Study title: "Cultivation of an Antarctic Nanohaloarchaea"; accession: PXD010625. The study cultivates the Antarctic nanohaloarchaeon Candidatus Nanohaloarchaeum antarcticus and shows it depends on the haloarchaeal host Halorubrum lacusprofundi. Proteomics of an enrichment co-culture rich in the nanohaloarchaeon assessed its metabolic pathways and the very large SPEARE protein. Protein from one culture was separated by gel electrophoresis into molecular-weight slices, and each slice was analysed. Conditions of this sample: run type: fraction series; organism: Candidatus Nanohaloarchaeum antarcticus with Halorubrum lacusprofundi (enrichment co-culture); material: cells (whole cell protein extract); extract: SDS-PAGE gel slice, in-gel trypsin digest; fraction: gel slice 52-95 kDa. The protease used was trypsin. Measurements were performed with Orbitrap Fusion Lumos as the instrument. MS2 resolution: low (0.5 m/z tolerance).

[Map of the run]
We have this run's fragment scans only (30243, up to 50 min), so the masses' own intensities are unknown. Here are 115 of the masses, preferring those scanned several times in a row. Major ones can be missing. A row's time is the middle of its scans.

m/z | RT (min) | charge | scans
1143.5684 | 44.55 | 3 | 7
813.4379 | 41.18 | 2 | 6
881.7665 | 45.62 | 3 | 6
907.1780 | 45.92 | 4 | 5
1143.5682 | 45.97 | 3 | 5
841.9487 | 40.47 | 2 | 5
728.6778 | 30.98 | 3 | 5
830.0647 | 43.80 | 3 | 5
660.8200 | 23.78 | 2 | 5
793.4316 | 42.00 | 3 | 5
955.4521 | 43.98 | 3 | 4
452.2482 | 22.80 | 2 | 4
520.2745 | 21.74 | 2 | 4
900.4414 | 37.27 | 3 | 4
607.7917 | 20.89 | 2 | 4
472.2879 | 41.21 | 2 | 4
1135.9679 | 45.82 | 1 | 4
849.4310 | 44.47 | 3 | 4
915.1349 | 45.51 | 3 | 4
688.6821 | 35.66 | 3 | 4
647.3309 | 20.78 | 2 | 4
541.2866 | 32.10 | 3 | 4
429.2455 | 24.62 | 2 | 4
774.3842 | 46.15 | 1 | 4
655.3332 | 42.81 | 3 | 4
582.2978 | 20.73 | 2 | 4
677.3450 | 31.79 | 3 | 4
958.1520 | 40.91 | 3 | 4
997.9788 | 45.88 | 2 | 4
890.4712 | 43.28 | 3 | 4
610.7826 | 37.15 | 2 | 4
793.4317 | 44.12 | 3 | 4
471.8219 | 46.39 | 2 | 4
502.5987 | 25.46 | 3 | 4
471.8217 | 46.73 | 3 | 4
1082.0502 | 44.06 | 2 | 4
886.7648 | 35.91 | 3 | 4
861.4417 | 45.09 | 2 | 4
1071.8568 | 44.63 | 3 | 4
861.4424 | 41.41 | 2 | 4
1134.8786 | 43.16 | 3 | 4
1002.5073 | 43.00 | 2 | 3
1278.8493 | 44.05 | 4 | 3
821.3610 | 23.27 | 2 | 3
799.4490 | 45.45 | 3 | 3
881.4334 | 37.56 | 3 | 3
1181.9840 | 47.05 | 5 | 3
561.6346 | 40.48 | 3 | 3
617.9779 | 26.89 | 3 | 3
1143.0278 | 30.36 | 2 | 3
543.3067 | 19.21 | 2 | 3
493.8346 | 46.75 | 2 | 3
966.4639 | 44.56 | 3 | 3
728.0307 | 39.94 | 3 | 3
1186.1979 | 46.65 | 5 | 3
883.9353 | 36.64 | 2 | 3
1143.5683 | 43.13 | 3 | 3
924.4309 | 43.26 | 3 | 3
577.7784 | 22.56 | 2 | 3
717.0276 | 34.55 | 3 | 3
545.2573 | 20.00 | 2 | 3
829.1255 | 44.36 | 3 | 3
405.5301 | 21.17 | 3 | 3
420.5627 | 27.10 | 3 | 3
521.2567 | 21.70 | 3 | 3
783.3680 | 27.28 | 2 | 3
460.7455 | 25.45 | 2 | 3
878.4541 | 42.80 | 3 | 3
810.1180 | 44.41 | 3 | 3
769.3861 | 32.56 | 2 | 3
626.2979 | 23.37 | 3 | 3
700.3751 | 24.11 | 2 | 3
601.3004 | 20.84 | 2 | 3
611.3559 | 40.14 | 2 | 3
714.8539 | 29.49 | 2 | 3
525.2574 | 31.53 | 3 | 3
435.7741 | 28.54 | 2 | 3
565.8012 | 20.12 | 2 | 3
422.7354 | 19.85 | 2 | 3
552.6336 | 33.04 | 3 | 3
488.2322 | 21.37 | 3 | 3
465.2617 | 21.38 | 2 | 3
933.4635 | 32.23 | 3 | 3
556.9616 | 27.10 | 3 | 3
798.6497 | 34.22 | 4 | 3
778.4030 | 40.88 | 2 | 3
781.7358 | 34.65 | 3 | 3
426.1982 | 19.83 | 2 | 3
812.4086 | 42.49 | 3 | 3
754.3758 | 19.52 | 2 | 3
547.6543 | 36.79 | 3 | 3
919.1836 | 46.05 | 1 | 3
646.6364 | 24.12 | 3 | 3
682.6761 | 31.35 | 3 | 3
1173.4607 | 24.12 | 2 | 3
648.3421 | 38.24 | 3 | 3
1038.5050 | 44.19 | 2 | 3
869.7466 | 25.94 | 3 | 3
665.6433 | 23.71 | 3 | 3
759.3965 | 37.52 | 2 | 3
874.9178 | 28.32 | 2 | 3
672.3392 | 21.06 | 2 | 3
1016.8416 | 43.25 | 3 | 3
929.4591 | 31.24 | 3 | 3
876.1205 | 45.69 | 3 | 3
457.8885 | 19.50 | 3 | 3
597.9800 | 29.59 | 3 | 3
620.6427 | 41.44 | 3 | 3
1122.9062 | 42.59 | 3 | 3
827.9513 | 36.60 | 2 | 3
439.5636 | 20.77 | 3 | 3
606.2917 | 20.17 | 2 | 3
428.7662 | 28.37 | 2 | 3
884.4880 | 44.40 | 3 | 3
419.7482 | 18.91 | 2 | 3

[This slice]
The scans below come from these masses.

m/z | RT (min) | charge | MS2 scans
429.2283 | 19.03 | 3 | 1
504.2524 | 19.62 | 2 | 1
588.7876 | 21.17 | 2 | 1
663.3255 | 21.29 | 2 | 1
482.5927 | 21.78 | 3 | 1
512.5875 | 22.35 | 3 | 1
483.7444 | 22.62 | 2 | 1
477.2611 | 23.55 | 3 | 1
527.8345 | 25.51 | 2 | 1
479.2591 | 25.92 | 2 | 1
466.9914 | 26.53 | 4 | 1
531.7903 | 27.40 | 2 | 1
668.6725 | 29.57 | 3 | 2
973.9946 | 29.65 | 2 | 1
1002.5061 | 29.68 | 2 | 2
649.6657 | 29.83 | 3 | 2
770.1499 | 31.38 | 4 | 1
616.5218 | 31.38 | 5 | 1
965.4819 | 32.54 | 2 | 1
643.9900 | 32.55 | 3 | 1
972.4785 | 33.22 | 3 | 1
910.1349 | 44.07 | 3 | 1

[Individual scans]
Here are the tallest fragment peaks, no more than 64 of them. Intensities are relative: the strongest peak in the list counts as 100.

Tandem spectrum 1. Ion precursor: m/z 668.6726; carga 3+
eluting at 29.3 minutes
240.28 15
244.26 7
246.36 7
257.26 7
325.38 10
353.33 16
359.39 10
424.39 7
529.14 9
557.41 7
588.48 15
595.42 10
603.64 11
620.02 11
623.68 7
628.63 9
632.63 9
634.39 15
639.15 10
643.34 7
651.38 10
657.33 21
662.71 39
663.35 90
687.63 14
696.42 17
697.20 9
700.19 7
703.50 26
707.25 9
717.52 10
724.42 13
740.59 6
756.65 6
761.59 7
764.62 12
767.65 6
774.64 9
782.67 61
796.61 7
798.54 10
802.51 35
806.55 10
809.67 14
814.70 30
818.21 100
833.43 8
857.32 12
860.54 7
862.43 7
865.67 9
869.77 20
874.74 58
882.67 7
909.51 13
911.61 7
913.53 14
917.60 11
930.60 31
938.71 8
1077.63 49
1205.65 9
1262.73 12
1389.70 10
Peak labels:
y14++	818.21
y13++	782.67
y15++	874.74
y9	1077.63
parent-H2O+++	662.71
y7	802.51
y8	930.60
b14-H2O++	814.70
y6	703.50
y12++	696.42
b3-NH3	353.33
y5	588.48
y12-H2O++	687.63
y8-NH3	913.53
b6-H2O	724.42
b8-H2O	909.51
y11	1262.73
y10++	603.64
b11++	651.38
y3	359.39
y15-H2O++	865.67
y10	1205.65
y16++	938.71
b2	257.26
b4-NH3	424.39
y2	246.36
Plausible peptides:
#1 QQIAD[+57.0215]EGKFQVDNDLVK (confidence 0.75)
#2 something else (confidence 0.25)

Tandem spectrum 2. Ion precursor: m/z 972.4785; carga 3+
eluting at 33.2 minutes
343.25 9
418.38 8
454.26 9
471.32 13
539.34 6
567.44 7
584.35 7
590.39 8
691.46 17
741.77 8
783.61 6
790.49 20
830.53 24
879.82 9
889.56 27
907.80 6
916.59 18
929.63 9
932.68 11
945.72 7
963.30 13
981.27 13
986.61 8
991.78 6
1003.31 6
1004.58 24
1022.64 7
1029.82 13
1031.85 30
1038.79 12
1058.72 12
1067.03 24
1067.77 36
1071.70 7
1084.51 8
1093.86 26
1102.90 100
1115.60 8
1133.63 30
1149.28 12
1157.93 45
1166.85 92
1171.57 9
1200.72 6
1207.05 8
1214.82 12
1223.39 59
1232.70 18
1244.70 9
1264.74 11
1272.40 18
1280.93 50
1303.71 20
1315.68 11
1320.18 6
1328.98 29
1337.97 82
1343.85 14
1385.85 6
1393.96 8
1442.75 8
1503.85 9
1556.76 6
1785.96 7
Peak labels:
y21++	1102.90
y22++	1166.85
y25++	1337.97
y23++	1223.39
y24++	1280.93
y22-H2O++	1157.93
y10	1133.63
y19++	1031.85
y8	889.56
y21-H2O++	1093.86
y20++	1067.03
y9	1004.58
y12	1303.71
y7	790.49
y11	1232.70
y17++	916.59
y6	691.46
y18++	981.27
b5	471.32
b5-NH3	454.26
y14	1503.85
y3	418.38
y9-H2O	986.61
y10-H2O	1115.60
b11	1084.51
y5	590.39
y19-H2O++	1022.64
b6	584.35
b8	783.61
Plausible peptides:
#1 GAINDLQAATEGRDSIAVEDVVTGDRDK (confidence 0.99)

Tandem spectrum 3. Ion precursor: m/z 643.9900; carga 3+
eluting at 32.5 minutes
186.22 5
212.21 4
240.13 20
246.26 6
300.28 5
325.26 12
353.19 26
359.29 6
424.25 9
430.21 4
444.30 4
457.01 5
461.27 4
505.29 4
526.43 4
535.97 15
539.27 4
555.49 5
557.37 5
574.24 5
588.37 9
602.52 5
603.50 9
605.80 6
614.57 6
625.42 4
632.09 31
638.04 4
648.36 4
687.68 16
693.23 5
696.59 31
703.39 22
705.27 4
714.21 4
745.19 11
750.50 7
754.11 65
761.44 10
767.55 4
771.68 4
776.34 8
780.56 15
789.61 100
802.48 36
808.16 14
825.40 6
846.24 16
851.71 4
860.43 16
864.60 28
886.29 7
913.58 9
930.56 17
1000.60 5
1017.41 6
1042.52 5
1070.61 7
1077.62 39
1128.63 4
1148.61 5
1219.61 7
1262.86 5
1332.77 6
Peak labels:
y14++	789.61
y13++	754.11
y9	1077.62
y7	802.48
y12++	696.59
y11++	632.09
b3	353.19
y6	703.39
b2	240.13
y8	930.56
y15++	846.24
y14-H2O++	780.56
a3	325.26
b4	424.25
y8-NH3	913.58
y5	588.37
y10++	603.50
y2	246.26
b11++	614.57
y3	359.29
b9	1000.60
a2	212.21
b10	1128.63
Plausible peptides:
#1 [-17.0265]-QQIADEGKFQVDNDLVK (confidence 0.99)

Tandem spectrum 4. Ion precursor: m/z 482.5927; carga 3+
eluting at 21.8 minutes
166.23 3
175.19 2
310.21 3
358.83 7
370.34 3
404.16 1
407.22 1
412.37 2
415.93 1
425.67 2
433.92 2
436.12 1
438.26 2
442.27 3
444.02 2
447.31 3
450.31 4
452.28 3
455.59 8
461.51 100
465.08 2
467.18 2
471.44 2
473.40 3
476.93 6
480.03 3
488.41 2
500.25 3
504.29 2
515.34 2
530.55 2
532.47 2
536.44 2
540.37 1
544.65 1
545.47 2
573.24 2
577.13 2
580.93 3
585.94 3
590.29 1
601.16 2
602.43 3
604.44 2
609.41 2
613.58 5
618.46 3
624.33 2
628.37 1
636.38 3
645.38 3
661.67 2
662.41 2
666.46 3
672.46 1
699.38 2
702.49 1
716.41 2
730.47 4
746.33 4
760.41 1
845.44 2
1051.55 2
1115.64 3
Peak labels:
y6++	358.83
b6	730.47
y2++	166.23
y4-NH3	500.25
y8++	480.03
b10	1115.64
y3-H2O	442.27
y9++	536.44
b4	488.41
Plausible peptides:
#1 RAM[+15.9949]ILEAQGERR (confidence 0.99)

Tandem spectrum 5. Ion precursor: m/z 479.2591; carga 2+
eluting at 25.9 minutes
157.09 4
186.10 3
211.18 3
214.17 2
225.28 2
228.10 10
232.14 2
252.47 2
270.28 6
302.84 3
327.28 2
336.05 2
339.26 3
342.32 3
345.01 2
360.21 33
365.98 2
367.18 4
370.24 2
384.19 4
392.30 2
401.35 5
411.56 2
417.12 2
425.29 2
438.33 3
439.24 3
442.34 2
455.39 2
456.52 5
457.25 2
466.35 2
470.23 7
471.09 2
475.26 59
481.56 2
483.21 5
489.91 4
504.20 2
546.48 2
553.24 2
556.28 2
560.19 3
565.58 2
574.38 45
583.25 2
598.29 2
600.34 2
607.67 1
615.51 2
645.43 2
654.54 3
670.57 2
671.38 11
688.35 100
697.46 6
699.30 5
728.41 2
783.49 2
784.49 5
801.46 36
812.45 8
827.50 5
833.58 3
Peak labels:
y7	688.35
y5	475.26
y6	574.38
y8	801.46
y4	360.21
y7-NH3	671.38
b3	270.28
y8-NH3	784.49
b5	483.21
b4	384.19
b4-NH3	367.18
b6	598.29
b5-NH3	466.35
y5-H2O	457.25
y2	232.14
Plausible peptides:
#1 GVINVDGAGR (confidence 0.99)

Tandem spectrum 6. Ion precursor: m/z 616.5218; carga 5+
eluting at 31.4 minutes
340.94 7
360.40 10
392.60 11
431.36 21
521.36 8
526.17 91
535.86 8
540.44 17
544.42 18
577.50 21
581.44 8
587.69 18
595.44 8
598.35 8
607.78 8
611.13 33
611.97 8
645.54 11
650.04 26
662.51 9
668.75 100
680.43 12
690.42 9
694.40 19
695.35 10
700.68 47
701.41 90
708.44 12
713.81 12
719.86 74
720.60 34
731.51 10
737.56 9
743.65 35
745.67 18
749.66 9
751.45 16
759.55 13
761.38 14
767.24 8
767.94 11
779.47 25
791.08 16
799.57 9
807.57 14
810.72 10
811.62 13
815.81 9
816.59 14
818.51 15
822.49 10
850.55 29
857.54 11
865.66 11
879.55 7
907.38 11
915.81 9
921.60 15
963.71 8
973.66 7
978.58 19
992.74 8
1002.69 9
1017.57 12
Peak labels:
y17+++	668.75
y19+++	719.86
y18+++ or b22-H2O+++	700.68
y20+++	743.65
y15+++	611.13
b9	850.55
b8	779.47
b11	978.58
b10	921.60
y12++	759.55
a7	680.43
b7	708.44
y10++	645.54
y14++	865.66
y5++	360.40
b7-H2O	690.42
b6	595.44
y16++	973.66
Plausible peptides:
#1 VGLTHSIAAAGPGDTVLLDDGRIEC[+57.0215]RVER isolated at M+1 (confidence 0.99)

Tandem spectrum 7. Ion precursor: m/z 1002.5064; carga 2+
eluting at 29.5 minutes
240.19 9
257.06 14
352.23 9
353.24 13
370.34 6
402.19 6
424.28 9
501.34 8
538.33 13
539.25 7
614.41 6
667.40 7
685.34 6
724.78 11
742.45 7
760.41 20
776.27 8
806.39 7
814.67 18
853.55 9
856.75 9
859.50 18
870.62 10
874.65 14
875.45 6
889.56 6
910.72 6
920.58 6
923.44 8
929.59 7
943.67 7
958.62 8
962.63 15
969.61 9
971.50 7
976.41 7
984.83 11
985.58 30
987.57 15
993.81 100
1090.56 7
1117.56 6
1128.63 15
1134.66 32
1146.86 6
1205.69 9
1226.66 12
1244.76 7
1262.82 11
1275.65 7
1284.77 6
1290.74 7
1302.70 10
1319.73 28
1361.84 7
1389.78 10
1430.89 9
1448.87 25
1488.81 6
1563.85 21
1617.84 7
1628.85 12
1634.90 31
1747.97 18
Peak labels:
parent-H2O++	993.81
y9	1134.66
y14	1634.90
y11	1319.73
y12	1448.87
y13	1563.85
y6	760.41
y15	1747.97
y7	859.50
y8	987.57
b10-NH3	1128.63
b2	257.06
y15++	874.65
b3-NH3	353.24
b5-H2O	538.33
b11-H2O	1226.66
b14-NH3	1628.85
y10	1262.82
b8	870.62
y11-NH3	1302.70
y8-H2O	969.61
y12-H2O	1430.89
b2-NH3	240.19
b8-NH3	853.55
b4-NH3	424.28
b3-H2O	352.23
b6-H2O	667.40
b6	685.34
b3	370.34
Plausible peptides:
#1 QQIADEGKFQVDND[+57.0215]LVK (confidence 0.40)
#2 QQIADEGKFQVD[+57.0215]NDLVK (confidence 0.35)
#3 something else (confidence 0.25)

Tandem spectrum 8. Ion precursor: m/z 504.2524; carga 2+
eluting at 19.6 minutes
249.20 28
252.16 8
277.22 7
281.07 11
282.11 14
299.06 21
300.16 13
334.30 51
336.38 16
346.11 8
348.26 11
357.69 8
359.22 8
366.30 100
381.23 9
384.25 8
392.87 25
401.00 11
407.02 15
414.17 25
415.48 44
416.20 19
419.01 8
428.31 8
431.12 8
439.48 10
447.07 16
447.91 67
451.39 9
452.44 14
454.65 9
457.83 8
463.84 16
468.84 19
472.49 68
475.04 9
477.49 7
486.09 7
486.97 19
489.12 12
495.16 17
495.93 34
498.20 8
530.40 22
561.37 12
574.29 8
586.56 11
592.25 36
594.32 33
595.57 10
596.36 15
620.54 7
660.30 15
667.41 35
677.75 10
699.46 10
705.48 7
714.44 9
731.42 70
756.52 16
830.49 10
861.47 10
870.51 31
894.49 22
Peak labels:
y6++	366.30
y6	731.42
y7++	447.91
y5	594.32
a2	249.20
b3	414.17
y7	894.49
parent-H2O++	495.16
b5	660.30
b4	561.37
y3	348.26
b7	861.47
b2	277.22
Plausible peptides:
#1 LYHM[+15.9949]VSNK (confidence 0.99)

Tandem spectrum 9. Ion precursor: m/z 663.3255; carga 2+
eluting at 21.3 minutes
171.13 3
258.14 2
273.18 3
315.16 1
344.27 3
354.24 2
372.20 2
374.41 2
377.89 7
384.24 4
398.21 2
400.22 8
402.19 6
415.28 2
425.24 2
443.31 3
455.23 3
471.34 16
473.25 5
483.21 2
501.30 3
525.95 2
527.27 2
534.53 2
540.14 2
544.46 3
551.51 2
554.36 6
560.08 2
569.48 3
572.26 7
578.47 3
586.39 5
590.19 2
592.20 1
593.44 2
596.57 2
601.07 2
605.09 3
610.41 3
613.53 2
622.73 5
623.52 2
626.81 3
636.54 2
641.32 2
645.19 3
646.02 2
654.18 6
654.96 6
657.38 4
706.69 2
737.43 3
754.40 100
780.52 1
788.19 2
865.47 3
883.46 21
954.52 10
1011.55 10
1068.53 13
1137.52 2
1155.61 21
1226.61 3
Peak labels:
y8	754.40
y13	1155.61
y9	883.46
y5	471.34
y12	1068.53
y11	1011.55
y10	954.52
y4	400.22
b7	572.26
y8++	377.89
b7-H2O	554.36
y6	586.39
y7	657.38
y14	1226.61
y9-H2O	865.47
b2	171.13
y13++	578.47
a5	344.27
b6	443.31
y8-NH3	737.43
a8	641.32
b5-H2O	354.24
Plausible peptides:
#1 VASGGAEPADAPAGR (confidence 0.99)

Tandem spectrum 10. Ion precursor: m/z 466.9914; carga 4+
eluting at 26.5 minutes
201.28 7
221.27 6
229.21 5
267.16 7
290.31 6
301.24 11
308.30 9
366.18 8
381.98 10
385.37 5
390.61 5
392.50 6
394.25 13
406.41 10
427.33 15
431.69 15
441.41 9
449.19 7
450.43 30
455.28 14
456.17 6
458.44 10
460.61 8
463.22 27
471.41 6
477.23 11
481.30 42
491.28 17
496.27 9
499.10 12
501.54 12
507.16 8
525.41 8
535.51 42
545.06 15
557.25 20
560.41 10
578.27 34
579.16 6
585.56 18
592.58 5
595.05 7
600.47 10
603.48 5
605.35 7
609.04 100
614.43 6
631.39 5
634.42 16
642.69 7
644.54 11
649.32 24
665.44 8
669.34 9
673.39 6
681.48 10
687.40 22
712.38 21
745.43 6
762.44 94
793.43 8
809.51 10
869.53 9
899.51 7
Peak labels:
y10++	609.04
y6	762.44
y9++	535.51
b4	481.30
b5	578.27
y7++	450.43
b4-H2O	463.22
b6	649.32
b8++	427.33
y11++	644.54
y6++	381.98
y10+++	406.41
y5	665.44
b3	366.18
y7	899.51
b2	267.16
y6-NH3	745.43
b5 isotope	579.16
b12-H2O++	673.39
b6-H2O	631.39
Plausible peptides:
#1 EHVDPAFGLHPYQARK (confidence 0.99)

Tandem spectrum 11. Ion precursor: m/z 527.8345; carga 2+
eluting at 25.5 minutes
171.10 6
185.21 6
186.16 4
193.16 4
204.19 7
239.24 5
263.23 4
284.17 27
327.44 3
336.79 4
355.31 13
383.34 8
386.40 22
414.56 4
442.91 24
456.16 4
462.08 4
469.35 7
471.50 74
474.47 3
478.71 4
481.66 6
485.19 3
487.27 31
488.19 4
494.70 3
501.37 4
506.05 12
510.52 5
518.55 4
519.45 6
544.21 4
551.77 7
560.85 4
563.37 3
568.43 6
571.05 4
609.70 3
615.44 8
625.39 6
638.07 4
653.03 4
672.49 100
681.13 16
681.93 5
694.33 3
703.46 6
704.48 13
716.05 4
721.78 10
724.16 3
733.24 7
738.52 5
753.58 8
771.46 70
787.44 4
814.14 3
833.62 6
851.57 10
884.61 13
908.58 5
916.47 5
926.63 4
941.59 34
Peak labels:
y7	672.49
y10++	471.50
y8	771.46
y10	941.59
y5	487.27
b3	284.17
y9++	442.91
y8++	386.40
a4	355.31
y9	884.61
b9	851.57
b4	383.34
y8-H2O	753.58
y6	615.44
y5-H2O	469.35
y2	204.19
b9-H2O	833.62
b2	171.10
b6	568.43
b10	908.58
y5 isotope	488.19
Plausible peptides:
#1 IGLVGKPSVGK (confidence 0.99)

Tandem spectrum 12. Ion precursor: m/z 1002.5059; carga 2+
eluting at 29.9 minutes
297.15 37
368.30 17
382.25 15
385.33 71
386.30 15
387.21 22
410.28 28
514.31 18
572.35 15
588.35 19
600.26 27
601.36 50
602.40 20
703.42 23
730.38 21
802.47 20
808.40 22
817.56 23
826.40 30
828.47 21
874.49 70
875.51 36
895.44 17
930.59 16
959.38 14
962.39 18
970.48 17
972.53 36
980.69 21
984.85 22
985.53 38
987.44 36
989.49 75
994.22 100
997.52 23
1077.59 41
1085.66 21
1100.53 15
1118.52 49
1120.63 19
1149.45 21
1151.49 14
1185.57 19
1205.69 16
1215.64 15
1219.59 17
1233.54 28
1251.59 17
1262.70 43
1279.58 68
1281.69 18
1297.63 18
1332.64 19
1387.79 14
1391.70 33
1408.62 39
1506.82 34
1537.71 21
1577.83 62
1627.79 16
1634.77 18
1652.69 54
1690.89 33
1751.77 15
Peak labels:
y15++	874.49
y11	1262.70
y9	1077.59
y12	1391.70
y6	703.42
y7	802.47
b10-NH3	1185.57
y5	588.35
y14	1634.77
y8	930.59
b14-H2O	1627.79
y10	1205.69
Plausible peptides:
#1 QQIAD[+57.0215]EGKFQVDNDLVK (confidence 0.25)
#2 [+57.0215]-QQIADEGKFQVDNDLVK (confidence 0.10)
#3 something else (confidence 0.65)

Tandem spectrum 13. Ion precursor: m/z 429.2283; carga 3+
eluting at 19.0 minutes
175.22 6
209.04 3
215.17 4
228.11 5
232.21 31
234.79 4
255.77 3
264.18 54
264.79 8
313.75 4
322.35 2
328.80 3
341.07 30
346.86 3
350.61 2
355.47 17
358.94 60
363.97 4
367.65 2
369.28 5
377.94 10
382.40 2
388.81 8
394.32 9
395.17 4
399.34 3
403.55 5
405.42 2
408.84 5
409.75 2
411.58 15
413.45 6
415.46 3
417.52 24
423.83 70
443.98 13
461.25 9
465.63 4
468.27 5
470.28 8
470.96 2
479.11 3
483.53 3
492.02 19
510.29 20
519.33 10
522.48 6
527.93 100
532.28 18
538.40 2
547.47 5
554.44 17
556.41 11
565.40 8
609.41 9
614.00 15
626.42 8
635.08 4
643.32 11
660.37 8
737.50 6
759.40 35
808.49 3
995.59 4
Peak labels:
b9++	527.93
b4++	264.18
y7	759.40
y2	232.21
b4-NH3	510.29
y5	532.28
b10++ or y10-H2O++	556.41
y6-NH3	643.32
b6++	377.94
b5-NH3	609.41
b3-H2O	394.32
y4	461.25
b8++	470.28
y10++	565.40
y6	660.37
b5	626.42
b7++	413.45
y1	175.22
y2-NH3	215.17
b5++	313.75
Plausible peptides:
#1 RRVDVQANDGR (confidence 0.99)

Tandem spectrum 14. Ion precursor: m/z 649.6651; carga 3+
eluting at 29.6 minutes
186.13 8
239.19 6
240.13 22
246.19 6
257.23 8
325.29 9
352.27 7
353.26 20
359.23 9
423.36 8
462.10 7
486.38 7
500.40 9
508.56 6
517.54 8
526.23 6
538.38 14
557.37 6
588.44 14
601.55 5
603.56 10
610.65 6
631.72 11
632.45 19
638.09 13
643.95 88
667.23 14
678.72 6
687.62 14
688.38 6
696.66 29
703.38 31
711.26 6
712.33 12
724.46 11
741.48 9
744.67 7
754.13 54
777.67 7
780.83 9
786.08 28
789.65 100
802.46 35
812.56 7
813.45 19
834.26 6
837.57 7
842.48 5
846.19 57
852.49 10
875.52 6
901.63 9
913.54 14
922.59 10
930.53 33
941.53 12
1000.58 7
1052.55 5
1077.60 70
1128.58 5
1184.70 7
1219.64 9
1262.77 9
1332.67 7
Compared with scan 3, the neutral mass is about 17.03 Da heavier. Recurring here: scan 3's y8, y9, y10++, y11++, y12++, y13++, y14++ and y15++. Shifted by that mass: scan 3's b2 to 257.23.
Peak labels:
y14++	789.65
parent-H2O+++	643.95
y9	1077.60
y15++	846.19
y13++	754.13
y7	802.46
y8	930.53
y6	703.38
y12++	696.66
b14-H2O++	786.08
b2-NH3	240.13
b3-NH3	353.26
y8-NH3	913.54
y5	588.44
y12-H2O++	687.62
b5-H2O	538.38
y11++	631.72
b7-H2O	724.46
y10++	603.56
b8-H2O	852.49
y11	1262.77
y3	359.23
b9-H2O++	500.40
b2	257.23
b4-H2O	423.36
b9-NH3	1000.58
b2-H2O	239.19
y2	246.19
b10-NH3	1128.58
Plausible peptides:
#1 QQIADEGKFQVDNDLVK (confidence 0.99)

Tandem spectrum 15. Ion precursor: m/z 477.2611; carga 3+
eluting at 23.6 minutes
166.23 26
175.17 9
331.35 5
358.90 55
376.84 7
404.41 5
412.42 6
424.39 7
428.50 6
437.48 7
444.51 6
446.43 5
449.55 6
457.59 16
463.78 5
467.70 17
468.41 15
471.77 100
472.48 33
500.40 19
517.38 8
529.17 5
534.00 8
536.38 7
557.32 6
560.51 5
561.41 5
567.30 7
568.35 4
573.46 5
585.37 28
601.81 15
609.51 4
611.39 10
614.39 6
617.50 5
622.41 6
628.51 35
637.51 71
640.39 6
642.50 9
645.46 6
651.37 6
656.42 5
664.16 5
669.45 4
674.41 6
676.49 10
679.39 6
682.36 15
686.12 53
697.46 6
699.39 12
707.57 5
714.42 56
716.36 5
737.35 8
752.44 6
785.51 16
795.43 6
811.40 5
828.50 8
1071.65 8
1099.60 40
Against scan 4, this peptide measures about 15.99 Da lighter. The peaks in common include that scan's y2++, y6++ and y9++. Shifted by that mass: scan 4's b4 to 472.48, b6 to 714.42, b10 to 1099.60.
Peak labels:
y11++	637.51
b6	714.42
y6++	358.90
b10	1099.60
b11++	628.51
b4	472.48
b5	585.37
y2++	166.23
b7	785.51
b8++	457.59
y10++	601.81
y6-NH3	699.39
y1	175.17
y9	1071.65
y4	517.38
y9++	536.38
b5-H2O	567.30
y5	645.46
y6	716.36
y2	331.35
Plausible peptides:
#1 RAMILEAQGERR (confidence 0.99)

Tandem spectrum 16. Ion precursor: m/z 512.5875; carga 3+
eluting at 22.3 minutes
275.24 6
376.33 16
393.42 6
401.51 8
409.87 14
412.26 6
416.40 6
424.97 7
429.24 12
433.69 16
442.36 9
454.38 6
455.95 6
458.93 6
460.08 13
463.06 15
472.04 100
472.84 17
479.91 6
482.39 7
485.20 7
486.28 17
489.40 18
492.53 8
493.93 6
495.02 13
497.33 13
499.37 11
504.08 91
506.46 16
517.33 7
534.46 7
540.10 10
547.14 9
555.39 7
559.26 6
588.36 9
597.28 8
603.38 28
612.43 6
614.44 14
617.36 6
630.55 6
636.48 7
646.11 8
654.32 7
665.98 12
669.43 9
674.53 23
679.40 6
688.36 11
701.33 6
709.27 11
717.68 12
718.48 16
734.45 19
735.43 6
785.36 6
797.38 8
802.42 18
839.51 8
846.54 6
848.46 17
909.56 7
Peak labels:
y6	603.38
y13++	674.53
y7	734.45
b8	802.42
y5	489.40
y8	848.46
y4	376.33
b7	688.36
y12++	646.11
y7 isotope	735.43
y3	275.24
b8-NH3	785.36
Plausible peptides:
#1 TSGKDAQNMNITAGK (confidence 0.99)

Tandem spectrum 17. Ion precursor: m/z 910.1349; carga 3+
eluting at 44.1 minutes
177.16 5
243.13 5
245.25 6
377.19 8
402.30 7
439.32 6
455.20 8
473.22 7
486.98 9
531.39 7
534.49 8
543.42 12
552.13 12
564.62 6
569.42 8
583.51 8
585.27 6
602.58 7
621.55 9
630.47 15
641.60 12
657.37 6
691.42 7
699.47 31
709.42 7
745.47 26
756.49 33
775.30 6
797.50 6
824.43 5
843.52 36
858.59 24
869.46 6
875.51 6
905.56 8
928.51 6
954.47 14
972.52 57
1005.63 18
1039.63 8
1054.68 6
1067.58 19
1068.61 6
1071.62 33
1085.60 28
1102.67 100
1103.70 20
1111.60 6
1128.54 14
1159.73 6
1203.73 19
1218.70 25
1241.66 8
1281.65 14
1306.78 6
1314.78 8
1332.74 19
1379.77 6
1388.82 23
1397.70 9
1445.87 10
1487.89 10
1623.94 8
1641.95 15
Peak labels:
y9	972.52
y8	843.52
y10	1071.62
y7	756.49
y6	699.47
y11	1218.70
y13	1388.82
y9-H2O	954.47
b12	1128.54
y14	1487.89
y9++	486.98
b15	1397.70
b13++	621.55
b6-NH3	455.20
b13	1241.66
y12-NH3	1314.78
y3	402.30
y10-NH3	1054.68
b12-NH3	1111.60
b10-NH3	869.46
b15-H2O	1379.77
b7	585.27
Plausible peptides:
#1 DNGGGALTEANQLVGLFVESGPTVQVR (confidence 0.99)

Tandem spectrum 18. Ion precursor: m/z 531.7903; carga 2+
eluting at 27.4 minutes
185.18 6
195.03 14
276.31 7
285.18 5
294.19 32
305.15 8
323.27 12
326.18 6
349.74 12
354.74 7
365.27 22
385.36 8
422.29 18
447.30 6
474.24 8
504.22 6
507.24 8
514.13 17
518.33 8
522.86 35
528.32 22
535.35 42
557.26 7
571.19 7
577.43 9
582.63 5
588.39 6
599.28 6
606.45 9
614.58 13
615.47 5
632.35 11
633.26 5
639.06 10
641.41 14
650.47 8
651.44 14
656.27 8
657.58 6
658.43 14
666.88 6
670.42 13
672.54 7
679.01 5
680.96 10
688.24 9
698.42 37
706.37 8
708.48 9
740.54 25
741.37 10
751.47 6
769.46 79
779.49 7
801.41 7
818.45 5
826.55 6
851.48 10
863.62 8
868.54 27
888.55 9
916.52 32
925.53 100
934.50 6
Peak labels:
y8	925.53
b7	769.46
b5	535.35
b6	698.42
parent-H2O++	522.86
b8	916.52
y2	294.19
y7	868.54
y6	740.54
y4	528.32
y3	365.27
b4	422.29
y5	641.41
b2	195.03
a6	670.42
b3	323.27
b6++	349.74
y6 isotope	741.37
y7-NH3	851.48
a8	888.55
b5-NH3	518.33
b3-H2O	305.15
y2-H2O	276.31
b7-H2O	751.47
Plausible peptides:
#1 HGQVIYAFK (confidence 0.99)

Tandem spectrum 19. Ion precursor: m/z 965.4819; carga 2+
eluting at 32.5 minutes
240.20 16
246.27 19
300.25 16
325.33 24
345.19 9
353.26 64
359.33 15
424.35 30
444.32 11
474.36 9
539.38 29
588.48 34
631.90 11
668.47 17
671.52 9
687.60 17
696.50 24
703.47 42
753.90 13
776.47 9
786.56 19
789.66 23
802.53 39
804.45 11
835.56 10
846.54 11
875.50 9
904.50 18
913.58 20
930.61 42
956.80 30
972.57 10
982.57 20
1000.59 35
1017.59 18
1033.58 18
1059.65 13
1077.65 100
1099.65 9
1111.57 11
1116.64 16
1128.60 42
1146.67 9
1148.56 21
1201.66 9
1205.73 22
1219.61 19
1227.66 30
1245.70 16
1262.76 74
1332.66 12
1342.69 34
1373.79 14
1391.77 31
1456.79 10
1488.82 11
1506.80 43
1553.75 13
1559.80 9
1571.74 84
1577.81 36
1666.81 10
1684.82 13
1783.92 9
Same neutral mass as scan 3, in a different charge state and at about the same time. Recurring here: that scan's y6, y7, y8, y9, y11++, y12++, y13++ and y14++.
Peak labels:
y9	1077.65
b14	1571.74
y11	1262.76
b3	353.26
y13	1506.80
b10	1128.60
y6	703.47
y8	930.61
y7	802.53
y14	1577.81
b9	1000.59
y5	588.48
b12	1342.69
y12	1391.77
b4	424.35
b11	1227.66
parent-H2O++	956.80
b5 or y9++	539.38
a3	325.33
y12++	696.50
y14++	789.66
y10	1205.73
y8-NH3	913.58
b9-H2O	982.57
b14++	786.56
y2	246.27
y12-H2O++	687.60
b6	668.47
y11-NH3	1245.70
b2	240.20
y3	359.33
y12-H2O	1373.79
b15	1684.82
y13++	753.90
y9-H2O	1059.65
b14-H2O	1553.75
y11++	631.90
y13-H2O	1488.82
b10-NH3	1111.57
a9	972.57
b8-H2O	835.56
b13	1456.79
b15-H2O	1666.81
y4	474.36
y14-H2O	1559.80
b16	1783.92
Plausible peptides:
#1 [-17.0265]-QQIADEGKFQVDNDLVK (confidence 0.99)

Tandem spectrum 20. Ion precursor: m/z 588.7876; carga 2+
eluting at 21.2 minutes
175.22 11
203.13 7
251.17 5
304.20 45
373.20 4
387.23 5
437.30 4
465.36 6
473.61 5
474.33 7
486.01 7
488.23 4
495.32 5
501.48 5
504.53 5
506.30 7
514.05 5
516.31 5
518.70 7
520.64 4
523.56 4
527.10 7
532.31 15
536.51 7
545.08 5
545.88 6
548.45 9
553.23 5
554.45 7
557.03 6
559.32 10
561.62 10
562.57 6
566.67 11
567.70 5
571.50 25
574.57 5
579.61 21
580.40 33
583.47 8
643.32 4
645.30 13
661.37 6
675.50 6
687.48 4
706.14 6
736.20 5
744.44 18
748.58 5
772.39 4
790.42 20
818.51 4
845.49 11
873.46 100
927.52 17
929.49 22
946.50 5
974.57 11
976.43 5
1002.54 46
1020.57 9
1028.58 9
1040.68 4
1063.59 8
Peak labels:
b7	873.46
b8	1002.54
y2	304.20
y7-NH3	929.49
parent-H2O++	579.61
y6	790.42
b6	744.44
y4	532.31
b5	645.30
y1	175.22
a7	845.49
y8-NH3	1028.58
a2	203.13
y5	661.37
y7	946.50
b4	516.31
b3	387.23
y6-H2O	772.39
y5-H2O	643.32
Plausible peptides:
#1 MVREEVEER (confidence 0.99)

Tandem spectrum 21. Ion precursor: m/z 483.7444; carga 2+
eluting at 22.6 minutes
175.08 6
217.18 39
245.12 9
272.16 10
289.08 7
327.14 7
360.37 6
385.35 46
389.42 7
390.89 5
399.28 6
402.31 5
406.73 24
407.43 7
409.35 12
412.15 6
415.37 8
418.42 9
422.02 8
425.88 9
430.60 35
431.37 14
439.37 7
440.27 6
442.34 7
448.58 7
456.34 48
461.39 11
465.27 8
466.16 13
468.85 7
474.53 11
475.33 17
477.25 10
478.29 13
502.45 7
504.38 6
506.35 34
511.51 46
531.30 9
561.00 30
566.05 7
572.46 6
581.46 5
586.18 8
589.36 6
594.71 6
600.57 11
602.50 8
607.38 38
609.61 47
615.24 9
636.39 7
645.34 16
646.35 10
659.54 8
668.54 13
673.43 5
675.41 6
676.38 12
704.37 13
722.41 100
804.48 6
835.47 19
Peak labels:
y6	722.41
a2	217.18
y5	607.38
y4	506.35
y7	835.47
y6-H2O	704.37
y3	409.35
b4	461.39
y2	272.16
y7++	418.42
b2	245.12
y1	175.08
y5-H2O	589.36
Plausible peptides:
#1 MIDTPHPR (confidence 0.99)

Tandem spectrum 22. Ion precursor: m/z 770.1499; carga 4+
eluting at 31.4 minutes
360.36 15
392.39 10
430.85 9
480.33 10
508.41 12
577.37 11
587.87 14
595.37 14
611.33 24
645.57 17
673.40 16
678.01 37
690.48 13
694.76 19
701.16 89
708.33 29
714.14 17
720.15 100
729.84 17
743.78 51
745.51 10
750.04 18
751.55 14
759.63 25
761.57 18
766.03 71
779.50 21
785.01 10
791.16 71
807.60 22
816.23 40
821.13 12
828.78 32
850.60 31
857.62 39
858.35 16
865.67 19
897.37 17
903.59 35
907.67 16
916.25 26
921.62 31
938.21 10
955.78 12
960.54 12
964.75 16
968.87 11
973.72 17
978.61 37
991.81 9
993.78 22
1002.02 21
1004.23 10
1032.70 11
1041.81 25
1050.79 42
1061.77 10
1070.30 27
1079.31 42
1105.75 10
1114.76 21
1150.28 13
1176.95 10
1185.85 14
Peak labels:
y19+++	720.15
y22+++	791.16
parent-H2O++++	766.03
y20+++	743.78
y19++	1079.31
y18++	1050.79
y13++	816.23
y24+++	857.62
b11	978.61
b10-H2O or y25+++	903.59
y23+++ or b18-H2O++	828.78
b9	850.60
b10	921.62
y15++	916.25
y12++	759.63
y20++	1114.76
b8	779.50
y17++	1002.02
y14++	865.67
y10++	645.57
y16++	973.72
y5++	360.36
a8	751.55
y9++	587.87
b6	595.37
y22++	1185.85
b7-H2O	690.48
y21++	1150.28
b11-H2O	960.54
b5	508.41
b6-H2O or y14+++	577.37
a5	480.33
Plausible peptides:
#1 VGLTHSIAAAGPGDTVLLDDGRIEC[+57.0215]RVER (confidence 0.99)

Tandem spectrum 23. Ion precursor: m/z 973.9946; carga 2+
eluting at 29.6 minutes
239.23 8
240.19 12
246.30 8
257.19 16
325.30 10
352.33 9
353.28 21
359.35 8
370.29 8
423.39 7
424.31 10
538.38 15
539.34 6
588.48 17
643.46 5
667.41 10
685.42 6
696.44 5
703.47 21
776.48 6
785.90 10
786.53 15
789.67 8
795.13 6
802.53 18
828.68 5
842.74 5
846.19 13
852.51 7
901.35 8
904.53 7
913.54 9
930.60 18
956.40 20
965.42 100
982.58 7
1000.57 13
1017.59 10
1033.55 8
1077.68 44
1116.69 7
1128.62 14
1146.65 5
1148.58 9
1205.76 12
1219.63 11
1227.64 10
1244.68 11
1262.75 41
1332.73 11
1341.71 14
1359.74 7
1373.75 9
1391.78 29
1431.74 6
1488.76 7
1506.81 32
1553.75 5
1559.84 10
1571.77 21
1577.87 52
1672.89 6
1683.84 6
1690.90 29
The same neutral mass as scan 14, in a different charge state and at about the same time. Shared peaks include that scan's y6, y7, y8, y9, y11, y12++, y14++ and y15++.
Peak labels:
parent-H2O++	965.42
y14	1577.87
y9	1077.68
y11	1262.75
y13	1506.81
y12	1391.78
y15	1690.90
b14-NH3	1571.77
b3-NH3	353.28
y6	703.47
y8	930.60
y7	802.53
y5	588.48
b2	257.19
b5-H2O	538.38
b10-NH3	1128.62
b12-H2O	1341.71
y15++	846.19
b9-NH3	1000.57
y10	1205.76
b2-NH3	240.19
b11	1244.68
b11-NH3	1227.64
b9	1017.59
b4-NH3	424.31
b6-H2O	667.41
y14-H2O	1559.84
y12-H2O	1373.75
y8-NH3	913.54
b3-H2O	352.33
b3	370.29
y3	359.35
y14++	789.67
y2	246.30
b2-H2O	239.23
b12	1359.74
y13-H2O	1488.76
b8-H2O	852.51
b4-H2O	423.39
b15-H2O	1683.84
b14++	795.13
y15-H2O	1672.89
y12++	696.44
Plausible peptides:
#1 QQIADEGKFQVDNDLVK (confidence 0.99)

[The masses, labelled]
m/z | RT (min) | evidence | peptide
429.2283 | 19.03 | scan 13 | RRVDVQANDGR
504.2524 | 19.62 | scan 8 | LYHM[+15.9949]VSNK
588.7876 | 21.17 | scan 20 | MVREEVEER
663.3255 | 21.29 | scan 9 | VASGGAEPADAPAGR
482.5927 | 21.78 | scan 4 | RAM[+15.9949]ILEAQGERR
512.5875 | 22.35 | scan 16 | TSGKDAQNMNITAGK
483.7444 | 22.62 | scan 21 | MIDTPHPR
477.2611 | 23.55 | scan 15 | RAMILEAQGERR
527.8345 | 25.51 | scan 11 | IGLVGKPSVGK
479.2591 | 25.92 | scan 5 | GVINVDGAGR
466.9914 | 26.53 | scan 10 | EHVDPAFGLHPYQARK
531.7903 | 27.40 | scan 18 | HGQVIYAFK
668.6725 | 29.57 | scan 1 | QQIAD[+57.0215]EGKFQVDNDLVK (uncertain)
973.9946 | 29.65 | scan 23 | QQIADEGKFQVDNDLVK
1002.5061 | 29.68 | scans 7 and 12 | QQIADEGKFQVDND[+57.0215]LVK (only a guess)
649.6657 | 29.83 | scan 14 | QQIADEGKFQVDNDLVK
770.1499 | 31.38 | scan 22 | VGLTHSIAAAGPGDTVLLDDGRIEC[+57.0215]RVER
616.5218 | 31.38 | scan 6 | VGLTHSIAAAGPGDTVLLDDGRIEC[+57.0215]RVER isolated at M+1
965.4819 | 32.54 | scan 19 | [-17.0265]-QQIADEGKFQVDNDLVK
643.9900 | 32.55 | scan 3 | [-17.0265]-QQIADEGKFQVDNDLVK
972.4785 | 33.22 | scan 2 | GAINDLQAATEGRDSIAVEDVVTGDRDK
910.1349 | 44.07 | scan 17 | DNGGGALTEANQLVGLFVESGPTVQVR